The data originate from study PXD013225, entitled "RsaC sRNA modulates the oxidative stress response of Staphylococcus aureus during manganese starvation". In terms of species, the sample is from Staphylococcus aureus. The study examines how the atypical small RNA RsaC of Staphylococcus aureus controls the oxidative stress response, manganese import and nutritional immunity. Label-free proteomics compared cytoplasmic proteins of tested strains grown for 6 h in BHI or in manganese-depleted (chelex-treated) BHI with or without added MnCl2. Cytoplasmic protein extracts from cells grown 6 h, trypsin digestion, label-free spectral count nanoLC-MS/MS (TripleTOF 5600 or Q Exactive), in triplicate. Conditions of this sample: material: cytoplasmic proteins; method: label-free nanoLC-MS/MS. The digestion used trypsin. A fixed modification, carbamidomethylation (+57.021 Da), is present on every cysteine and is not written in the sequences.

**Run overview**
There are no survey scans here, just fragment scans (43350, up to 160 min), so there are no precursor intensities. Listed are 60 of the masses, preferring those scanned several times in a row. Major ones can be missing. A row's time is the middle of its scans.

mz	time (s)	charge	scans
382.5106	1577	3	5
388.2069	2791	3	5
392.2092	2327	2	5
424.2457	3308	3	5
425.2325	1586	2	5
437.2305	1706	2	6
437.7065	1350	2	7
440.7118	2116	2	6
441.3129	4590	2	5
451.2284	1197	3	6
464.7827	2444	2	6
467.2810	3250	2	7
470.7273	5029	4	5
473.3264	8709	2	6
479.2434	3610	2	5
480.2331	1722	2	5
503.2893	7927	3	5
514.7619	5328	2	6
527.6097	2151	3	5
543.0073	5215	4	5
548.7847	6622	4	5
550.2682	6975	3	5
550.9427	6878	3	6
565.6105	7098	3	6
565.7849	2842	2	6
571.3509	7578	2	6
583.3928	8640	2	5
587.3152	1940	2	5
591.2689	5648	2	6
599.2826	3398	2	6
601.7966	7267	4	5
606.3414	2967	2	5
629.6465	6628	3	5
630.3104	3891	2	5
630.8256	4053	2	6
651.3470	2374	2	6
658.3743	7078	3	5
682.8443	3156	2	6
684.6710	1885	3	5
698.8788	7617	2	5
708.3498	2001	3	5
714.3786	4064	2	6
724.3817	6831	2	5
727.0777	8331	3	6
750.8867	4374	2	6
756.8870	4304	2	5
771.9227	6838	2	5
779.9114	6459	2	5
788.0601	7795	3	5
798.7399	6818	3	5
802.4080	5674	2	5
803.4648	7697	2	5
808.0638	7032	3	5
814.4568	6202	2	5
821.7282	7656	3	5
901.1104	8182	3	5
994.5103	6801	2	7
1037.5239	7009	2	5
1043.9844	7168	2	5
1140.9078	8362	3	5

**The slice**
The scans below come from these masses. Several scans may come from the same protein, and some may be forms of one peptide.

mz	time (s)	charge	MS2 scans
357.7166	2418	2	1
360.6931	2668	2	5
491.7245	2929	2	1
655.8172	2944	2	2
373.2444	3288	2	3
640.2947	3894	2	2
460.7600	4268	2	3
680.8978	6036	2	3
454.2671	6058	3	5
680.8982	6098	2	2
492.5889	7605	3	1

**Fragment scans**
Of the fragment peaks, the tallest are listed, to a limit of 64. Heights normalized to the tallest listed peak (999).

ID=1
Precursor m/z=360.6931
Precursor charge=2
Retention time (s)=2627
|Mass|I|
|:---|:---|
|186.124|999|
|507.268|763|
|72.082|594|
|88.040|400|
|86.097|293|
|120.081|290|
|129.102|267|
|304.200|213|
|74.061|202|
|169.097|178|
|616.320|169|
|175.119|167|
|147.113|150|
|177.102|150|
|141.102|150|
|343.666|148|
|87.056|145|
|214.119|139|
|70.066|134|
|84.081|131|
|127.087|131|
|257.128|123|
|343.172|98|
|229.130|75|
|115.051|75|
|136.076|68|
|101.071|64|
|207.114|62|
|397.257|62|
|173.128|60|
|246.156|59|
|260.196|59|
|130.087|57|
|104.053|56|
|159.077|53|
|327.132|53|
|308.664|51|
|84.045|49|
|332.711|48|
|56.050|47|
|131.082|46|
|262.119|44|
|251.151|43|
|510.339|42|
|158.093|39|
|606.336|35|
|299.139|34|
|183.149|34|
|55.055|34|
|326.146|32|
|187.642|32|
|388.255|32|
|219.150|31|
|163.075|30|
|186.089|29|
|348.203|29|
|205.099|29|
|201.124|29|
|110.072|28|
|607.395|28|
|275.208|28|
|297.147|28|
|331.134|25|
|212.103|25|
Fragment annotation: none
What it could be: no peptide assigned

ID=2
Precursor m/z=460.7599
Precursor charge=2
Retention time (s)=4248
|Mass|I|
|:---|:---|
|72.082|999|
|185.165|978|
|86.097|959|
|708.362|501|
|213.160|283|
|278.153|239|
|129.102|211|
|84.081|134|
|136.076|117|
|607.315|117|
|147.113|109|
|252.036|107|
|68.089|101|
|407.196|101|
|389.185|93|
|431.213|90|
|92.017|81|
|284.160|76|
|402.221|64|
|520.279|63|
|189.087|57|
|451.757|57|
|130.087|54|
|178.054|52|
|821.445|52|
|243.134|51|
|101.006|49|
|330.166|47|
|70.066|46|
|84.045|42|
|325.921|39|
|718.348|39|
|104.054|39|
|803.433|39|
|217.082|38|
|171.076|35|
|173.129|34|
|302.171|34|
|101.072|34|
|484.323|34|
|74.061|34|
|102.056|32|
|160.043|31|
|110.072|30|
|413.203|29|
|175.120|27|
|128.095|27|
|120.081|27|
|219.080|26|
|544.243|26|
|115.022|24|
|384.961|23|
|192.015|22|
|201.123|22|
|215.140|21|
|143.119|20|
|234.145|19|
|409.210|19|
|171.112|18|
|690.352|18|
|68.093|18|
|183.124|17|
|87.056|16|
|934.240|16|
Fragment annotation: 147.11 = y1, 278.15 = y2, 407.20 = y3, 520.28 = y4, 607.32 = y5, 708.36 = y6, 821.45 = y7, 213.16 = b2, 129.10 = y1-H2O, 130.09 = y1-NH3, 389.19 = y3-H2O, 690.35 = y6-H2O, 803.43 = y7-H2O, 402.22 = y7-H2O++, 185.17 = a2, 451.76 = precursor-H2O++, 171.08 = internal TS-H2O, 173.13 = internal SI-CO, 189.09 = internal TS, 201.12 = internal SI, 215.14 = internal LT, 243.13 = internal IE, 284.16 = internal LTS-H2O, 302.17 = internal LTS, 330.17 = internal SIE, 431.21 = internal TSIE, 72.08 = immonium V, 74.06 = immonium T, 84.05 = immonium E-H2O, 84.08 = immonium K-NH3, 86.10 = immonium L/I, 102.06 = immonium E, 104.05 = immonium M
What it could be:
1. VLTSIEMK, 99%
From: Uridylate kinase (pyrH, P65935)

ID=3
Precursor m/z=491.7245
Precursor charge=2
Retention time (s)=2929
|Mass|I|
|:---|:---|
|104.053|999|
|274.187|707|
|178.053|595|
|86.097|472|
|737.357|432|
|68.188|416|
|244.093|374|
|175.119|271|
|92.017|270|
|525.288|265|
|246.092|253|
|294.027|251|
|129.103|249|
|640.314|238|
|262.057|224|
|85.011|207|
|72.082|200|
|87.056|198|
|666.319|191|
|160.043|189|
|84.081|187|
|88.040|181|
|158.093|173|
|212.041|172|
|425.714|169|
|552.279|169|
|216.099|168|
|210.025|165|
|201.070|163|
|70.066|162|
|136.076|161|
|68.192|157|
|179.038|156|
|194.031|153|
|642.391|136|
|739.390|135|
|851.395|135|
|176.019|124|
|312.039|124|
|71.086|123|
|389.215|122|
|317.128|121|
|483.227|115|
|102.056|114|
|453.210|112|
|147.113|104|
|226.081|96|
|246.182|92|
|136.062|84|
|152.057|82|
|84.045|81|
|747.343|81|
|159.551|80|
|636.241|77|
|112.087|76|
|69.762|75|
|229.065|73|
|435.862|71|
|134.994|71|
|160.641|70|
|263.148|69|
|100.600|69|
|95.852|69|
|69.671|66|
Fragment annotation: 175.12 = y1, 274.19 = y2, 389.22 = y3, 552.28 = y4, 666.32 = y5, 737.36 = y6, 851.40 = y7, 246.09 = b2, 317.13 = b3, 158.09 = y1-NH3, 229.07 = b2-NH3, 72.08 = immonium V, 87.06 = immonium N, 88.04 = immonium D, 104.05 = immonium M, 112.09 = immonium R-NH3, 136.08 = immonium Y
What it could be:
1. MNANYDVR, 99%
From: Acetyltransferase (EQ90_03360, A0A2C9TMU4)

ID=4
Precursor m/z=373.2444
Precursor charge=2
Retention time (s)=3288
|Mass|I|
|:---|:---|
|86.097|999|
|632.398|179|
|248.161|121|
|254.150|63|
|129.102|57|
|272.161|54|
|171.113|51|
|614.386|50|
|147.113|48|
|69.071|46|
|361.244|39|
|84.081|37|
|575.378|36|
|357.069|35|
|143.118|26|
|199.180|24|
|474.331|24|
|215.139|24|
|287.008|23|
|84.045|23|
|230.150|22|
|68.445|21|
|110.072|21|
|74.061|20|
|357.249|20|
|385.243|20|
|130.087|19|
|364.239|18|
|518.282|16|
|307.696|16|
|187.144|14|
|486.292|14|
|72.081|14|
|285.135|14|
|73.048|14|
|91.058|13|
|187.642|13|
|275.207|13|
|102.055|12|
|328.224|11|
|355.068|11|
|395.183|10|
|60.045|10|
Fragment annotation: 147.11 = y1, 248.16 = y2, 361.24 = y3, 474.33 = y4, 575.38 = y5, 632.40 = y6, 171.11 = b2, 272.16 = b3, 385.24 = b4, 129.10 = y1-H2O, 130.09 = y1-NH3, 230.15 = y2-H2O, 614.39 = y6-H2O, 307.70 = y6-H2O++, 254.15 = b3-H2O, 143.12 = a2, 357.25 = a4, 364.24 = precursor-H2O++, 187.14 = internal TL-CO, 215.14 = internal TL, 328.22 = internal TLI, 74.06 = immonium T, 84.08 = immonium K-NH3, 86.10 = immonium L/I
What it could be:
1. IGTLITK, 99%
From: Uridylate kinase (pyrH, P65935)

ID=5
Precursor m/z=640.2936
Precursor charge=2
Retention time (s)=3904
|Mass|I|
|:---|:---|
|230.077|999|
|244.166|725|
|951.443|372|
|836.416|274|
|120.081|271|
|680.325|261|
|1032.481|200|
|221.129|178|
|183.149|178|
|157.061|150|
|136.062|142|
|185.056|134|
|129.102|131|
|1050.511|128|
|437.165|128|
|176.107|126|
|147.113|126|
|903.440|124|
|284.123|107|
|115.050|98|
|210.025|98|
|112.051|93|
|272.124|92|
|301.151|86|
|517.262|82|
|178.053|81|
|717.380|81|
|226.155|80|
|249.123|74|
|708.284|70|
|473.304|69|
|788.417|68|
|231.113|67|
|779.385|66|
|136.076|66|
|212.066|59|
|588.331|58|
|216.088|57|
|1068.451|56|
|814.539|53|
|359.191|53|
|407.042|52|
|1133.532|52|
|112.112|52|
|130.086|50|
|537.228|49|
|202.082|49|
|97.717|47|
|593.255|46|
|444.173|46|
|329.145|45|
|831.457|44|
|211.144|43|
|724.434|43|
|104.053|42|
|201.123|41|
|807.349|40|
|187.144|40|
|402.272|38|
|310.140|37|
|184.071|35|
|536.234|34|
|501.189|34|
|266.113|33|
Fragment annotation: 147.11 = y1, 244.17 = y2, 359.19 = y3, 517.26 = y5, 680.33 = y6, 836.42 = y8, 951.44 = y9, 1050.51 = y10, 230.08 = b2, 329.15 = b3, 444.17 = b4, 501.19 = b5, 129.10 = y1-H2O, 130.09 = y1-NH3, 226.16 = y2-H2O, 212.07 = b2-H2O, 202.08 = a2, 301.15 = a3, 272.12 = internal VDG, 284.12 = internal ADP, 437.17 = internal YSAD, 136.08 = immonium Y
What it could be:
1. NN(+0.98)VDGVYSADPK, 55%
2. N(+0.98)NVDGVYSADPK, 40%
The peaks do not settle the modification site.
From: Uridylate kinase (pyrH, P65935)

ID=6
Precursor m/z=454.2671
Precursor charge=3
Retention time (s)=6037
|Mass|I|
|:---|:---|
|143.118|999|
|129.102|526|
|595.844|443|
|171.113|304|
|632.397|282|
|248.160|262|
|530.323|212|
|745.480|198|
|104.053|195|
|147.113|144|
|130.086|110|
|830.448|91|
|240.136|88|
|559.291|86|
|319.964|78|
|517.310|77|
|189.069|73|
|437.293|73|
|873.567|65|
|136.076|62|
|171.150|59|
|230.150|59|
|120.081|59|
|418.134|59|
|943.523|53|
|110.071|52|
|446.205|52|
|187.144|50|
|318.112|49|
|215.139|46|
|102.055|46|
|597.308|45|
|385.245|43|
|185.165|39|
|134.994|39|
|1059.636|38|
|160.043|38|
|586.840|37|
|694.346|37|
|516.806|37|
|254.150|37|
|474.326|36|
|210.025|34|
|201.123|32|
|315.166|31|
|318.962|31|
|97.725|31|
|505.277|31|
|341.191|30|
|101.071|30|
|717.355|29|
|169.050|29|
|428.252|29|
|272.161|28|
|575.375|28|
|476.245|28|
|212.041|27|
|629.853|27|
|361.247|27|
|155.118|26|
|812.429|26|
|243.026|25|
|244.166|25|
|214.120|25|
Against scan 4, the neutral mass is about 615.31 Da heavier. The peaks in common include that scan's y1, y2, y3, y4, y5 and y6.
Fragment annotation: 147.11 = y1, 248.16 = y2, 361.25 = y3, 474.33 = y4, 575.38 = y5, 632.40 = y6, 745.48 = y7, 873.57 = y8, 437.29 = y8++, 1059.64 = y10, 530.32 = y10++, 595.84 = y11++, 171.11 = b2, 129.10 = y1-H2O, 130.09 = y1-NH3, 230.15 = y2-H2O, 586.84 = y11-H2O++, 143.12 = a2, 187.14 = internal TL-CO, 189.07 = internal MG, 215.14 = internal TL, 254.15 = internal IGT-H2O, 272.16 = internal IGT, 315.17 = internal GEK, 318.11 = internal MGE, 385.25 = internal IGTL, 428.25 = internal GEKI, 446.21 = internal MGEK, 102.06 = immonium E, 104.05 = immonium M
What it could be:
1. AVMGEKIGTLITK, 99%
From: Uridylate kinase (pyrH, P65935)

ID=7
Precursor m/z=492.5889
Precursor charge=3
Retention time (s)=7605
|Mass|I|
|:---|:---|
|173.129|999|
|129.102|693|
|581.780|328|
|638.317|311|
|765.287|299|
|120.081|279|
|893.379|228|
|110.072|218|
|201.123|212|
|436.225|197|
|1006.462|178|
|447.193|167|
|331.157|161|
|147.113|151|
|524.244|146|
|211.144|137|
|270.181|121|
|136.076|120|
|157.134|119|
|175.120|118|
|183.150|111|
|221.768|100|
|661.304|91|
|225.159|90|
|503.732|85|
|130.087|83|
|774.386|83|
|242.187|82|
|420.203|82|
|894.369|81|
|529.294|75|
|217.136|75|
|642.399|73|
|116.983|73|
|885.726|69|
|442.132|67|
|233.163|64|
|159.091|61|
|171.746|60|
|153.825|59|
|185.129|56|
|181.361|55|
Fragment annotation: 175.12 = y1, 420.20 = y3, 765.29 = y6, 893.38 = y7, 447.19 = y7++, 1006.46 = y8, 503.73 = y8++, 581.78 = y10++, 638.32 = y11++, 201.12 = b2, 173.13 = a2, 242.19 = internal LK, 270.18 = internal LGV
What it could be:
1. SLLGVLKDDDMNR, 99%
From: DUF1641 domain-containing protein (ACR79_07865, A0A7I0YLA4)

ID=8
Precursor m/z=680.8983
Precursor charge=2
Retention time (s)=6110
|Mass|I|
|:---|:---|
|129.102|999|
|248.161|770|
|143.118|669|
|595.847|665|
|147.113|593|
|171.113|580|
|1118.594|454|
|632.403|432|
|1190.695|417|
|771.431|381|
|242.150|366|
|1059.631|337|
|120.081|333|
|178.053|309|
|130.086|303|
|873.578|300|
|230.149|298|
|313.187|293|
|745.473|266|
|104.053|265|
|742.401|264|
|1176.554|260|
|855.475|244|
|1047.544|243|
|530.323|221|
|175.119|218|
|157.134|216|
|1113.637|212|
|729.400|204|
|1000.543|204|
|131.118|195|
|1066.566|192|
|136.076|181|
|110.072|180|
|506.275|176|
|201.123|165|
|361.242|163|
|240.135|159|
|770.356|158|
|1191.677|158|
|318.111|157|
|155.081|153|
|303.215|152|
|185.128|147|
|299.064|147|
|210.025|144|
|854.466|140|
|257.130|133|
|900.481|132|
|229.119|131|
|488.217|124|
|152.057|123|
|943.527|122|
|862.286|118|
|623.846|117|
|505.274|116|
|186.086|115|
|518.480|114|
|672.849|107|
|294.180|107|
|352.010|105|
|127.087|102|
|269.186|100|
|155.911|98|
The same neutral mass as scan 6, in a different charge state. Shared peaks include that scan's y2, y3, y6, y7, y8, y10, y10++ and y11++.
Fragment annotation: 147.11 = y1, 248.16 = y2, 361.24 = y3, 632.40 = y6, 745.47 = y7, 873.58 = y8, 1059.63 = y10, 530.32 = y10++, 1190.70 = y11, 595.85 = y11++, 171.11 = b2, 488.22 = b5, 729.40 = b7, 1000.54 = b10, 1113.64 = b11, 129.10 = y1-H2O, 130.09 = y1-NH3, 230.15 = y2-H2O, 143.12 = a2, 318.11 = internal MGE, 104.05 = immonium M
What it could be:
1. AVMGEKIGTLITK, 99%
From: Uridylate kinase (pyrH, P65935)

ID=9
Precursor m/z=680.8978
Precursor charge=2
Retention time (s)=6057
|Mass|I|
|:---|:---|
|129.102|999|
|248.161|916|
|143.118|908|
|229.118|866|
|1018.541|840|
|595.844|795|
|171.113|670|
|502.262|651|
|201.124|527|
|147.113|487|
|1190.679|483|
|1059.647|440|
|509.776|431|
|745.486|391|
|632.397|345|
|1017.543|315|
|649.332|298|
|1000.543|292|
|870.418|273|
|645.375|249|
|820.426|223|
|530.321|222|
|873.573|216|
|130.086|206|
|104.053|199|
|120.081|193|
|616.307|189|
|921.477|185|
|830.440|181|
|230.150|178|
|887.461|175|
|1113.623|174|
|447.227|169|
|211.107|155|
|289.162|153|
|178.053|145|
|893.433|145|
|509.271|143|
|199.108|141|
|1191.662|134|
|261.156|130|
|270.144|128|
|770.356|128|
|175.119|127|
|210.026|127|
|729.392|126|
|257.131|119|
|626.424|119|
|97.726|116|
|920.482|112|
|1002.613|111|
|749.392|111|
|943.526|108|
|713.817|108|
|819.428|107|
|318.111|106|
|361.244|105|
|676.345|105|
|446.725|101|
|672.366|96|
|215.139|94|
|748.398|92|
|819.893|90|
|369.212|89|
Same precursor as scan 8. The peaks in common include that scan's y3, y6, y7, y8, y10, y10++, y11 and y11++.
Fragment annotation: 147.11 = y1, 248.16 = y2, 361.24 = y3, 632.40 = y6, 745.49 = y7, 873.57 = y8, 1002.61 = y9, 1059.65 = y10, 530.32 = y10++, 1190.68 = y11, 595.84 = y11++, 645.38 = y12++, 171.11 = b2, 616.31 = b6, 729.39 = b7, 887.46 = b9, 1000.54 = b10, 1113.62 = b11, 129.10 = y1-H2O, 130.09 = y1-NH3, 230.15 = y2-H2O, 143.12 = a2, 215.14 = internal TL, 318.11 = internal MGE, 104.05 = immonium M
What it could be:
1. AVMGEKIGTLITK, 99%
From: Uridylate kinase (pyrH, P65935)
Probable co-eluting peptide: EVIPTAVFPGSNK (2+), giving 229.12 = b2, 261.16 = y2, 502.26 = y5, 649.33 = y6, 748.40 = y7, 819.43 = y8, 920.48 = y9

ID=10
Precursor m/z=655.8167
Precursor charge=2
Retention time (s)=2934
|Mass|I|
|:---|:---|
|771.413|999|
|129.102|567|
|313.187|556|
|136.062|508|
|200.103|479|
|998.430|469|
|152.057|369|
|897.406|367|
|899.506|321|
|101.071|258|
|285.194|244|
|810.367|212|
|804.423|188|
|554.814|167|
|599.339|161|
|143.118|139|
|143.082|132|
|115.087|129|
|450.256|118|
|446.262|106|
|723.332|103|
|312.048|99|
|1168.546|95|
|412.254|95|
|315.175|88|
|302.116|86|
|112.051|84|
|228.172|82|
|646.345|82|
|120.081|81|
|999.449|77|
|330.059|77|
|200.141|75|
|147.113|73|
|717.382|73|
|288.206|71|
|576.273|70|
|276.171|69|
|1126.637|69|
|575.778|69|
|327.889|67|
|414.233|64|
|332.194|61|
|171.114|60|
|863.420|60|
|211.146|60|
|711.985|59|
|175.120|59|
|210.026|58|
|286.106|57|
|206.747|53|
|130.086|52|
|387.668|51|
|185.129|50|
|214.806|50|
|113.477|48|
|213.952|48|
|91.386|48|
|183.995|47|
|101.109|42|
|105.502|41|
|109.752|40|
Fragment annotation: none
What it could be: not identified
Part of the spectrum fits: IAQVKPNNTGIR (2+), giving 175.12 = y1, 185.13 = b2, 288.21 = y2, 313.19 = b3, 412.25 = b4, 771.41 = y7, 899.51 = y8, 1126.64 = y10

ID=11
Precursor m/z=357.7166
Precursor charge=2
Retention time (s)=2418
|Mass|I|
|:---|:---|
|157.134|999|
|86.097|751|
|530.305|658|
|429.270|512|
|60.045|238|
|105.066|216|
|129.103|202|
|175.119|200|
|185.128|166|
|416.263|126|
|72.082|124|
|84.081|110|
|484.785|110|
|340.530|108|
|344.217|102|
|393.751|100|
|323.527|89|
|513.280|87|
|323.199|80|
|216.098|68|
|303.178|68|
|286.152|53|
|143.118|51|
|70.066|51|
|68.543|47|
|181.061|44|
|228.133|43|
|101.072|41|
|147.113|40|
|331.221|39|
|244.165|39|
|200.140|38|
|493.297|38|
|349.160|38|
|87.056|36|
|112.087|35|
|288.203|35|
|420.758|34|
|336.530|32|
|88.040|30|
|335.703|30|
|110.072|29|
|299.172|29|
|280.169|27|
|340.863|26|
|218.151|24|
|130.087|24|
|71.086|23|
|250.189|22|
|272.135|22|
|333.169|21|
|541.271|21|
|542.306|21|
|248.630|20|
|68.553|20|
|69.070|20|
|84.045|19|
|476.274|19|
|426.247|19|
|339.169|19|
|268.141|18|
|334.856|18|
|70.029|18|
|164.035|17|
Fragment annotation: 175.12 = y1, 288.20 = y2, 416.26 = y4, 530.31 = y5, 185.13 = b2, 299.17 = b3, 513.28 = y5-NH3, 339.17 = b4-NH3, 157.13 = a2, 200.14 = internal LN-CO, 228.13 = internal LN, 86.10 = immonium L/I, 87.06 = immonium N, 112.09 = immonium R-NH3
What it could be:
1. ALNGAIR, 80%
2. AINGAIR, 10%
I/L variants: identical fragment masses.
From: DUF1641 domain-containing protein (ACR79_07865, A0A7I0YLA4)

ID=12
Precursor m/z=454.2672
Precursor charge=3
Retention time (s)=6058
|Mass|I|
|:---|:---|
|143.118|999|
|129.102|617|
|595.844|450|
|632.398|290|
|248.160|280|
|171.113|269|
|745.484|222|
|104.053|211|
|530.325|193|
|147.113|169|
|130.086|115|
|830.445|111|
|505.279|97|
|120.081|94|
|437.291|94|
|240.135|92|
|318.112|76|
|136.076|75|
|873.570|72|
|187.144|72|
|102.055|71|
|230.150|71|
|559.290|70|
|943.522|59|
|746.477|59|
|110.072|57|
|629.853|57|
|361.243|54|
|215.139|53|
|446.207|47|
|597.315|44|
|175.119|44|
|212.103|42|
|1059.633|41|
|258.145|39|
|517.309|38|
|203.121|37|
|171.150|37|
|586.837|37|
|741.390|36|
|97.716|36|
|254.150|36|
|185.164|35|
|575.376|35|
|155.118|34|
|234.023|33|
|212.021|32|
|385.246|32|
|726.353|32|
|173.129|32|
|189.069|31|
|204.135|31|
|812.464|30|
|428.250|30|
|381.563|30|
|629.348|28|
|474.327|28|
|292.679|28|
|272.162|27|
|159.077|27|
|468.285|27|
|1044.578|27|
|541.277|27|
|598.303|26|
The same precursor as scan 6 and at about the same time. Recurring here: that scan's y5, y6, y7, y8, y8++, y10, y10++ and y11++.
Fragment annotation: 147.11 = y1, 248.16 = y2, 361.24 = y3, 474.33 = y4, 575.38 = y5, 632.40 = y6, 745.48 = y7, 873.57 = y8, 437.29 = y8++, 1059.63 = y10, 530.33 = y10++, 595.84 = y11++, 171.11 = b2, 129.10 = y1-H2O, 130.09 = y1-NH3, 230.15 = y2-H2O, 586.84 = y11-H2O++, 598.30 = b6-H2O, 143.12 = a2, 159.08 = internal GT, 187.14 = internal TL-CO, 189.07 = internal MG, 215.14 = internal TL, 240.14 = internal EK-H2O, 254.15 = internal IGT-H2O, 258.15 = internal EK, 272.16 = internal IGT, 318.11 = internal MGE, 385.25 = internal IGTL, 428.25 = internal GEKI, 446.21 = internal MGEK, 102.06 = immonium E, 104.05 = immonium M
What it could be:
1. AVMGEKIGTLITK, 99%
From: Uridylate kinase (pyrH, P65935)

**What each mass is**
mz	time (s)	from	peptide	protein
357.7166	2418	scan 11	ALNGAIR (I or L uncertain)	DUF1641 domain-containing protein (A0A7I0YLA4)
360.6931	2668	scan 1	no label	-
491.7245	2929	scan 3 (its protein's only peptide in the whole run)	MNANYDVR	Acetyltransferase (A0A2C9TMU4) (rests on one peptide)
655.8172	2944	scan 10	no label	-
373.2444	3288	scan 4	IGTLITK	pyrH
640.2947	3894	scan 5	NN(+0.98)VDGVYSADPK (site uncertain)	pyrH
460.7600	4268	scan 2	VLTSIEMK	pyrH
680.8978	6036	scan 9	AVMGEKIGTLITK	pyrH
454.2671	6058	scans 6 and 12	AVMGEKIGTLITK	pyrH
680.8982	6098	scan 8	AVMGEKIGTLITK	pyrH
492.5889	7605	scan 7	SLLGVLKDDDMNR	DUF1641 domain-containing protein (A0A7I0YLA4)

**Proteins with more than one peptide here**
- Scans 2, 4, 5, 6, 8, 9 and 12: 4 peptides of Uridylate kinase (pyrH, P65935). These scans cover residues 102-109, 164-175 and 228-240 of its 240 residues.
- Scans 7 and 11: 2 peptides of DUF1641 domain-containing protein (ACR79_07865, A0A7I0YLA4). These scans cover residues 56-62 and 129-141 of its 157 residues.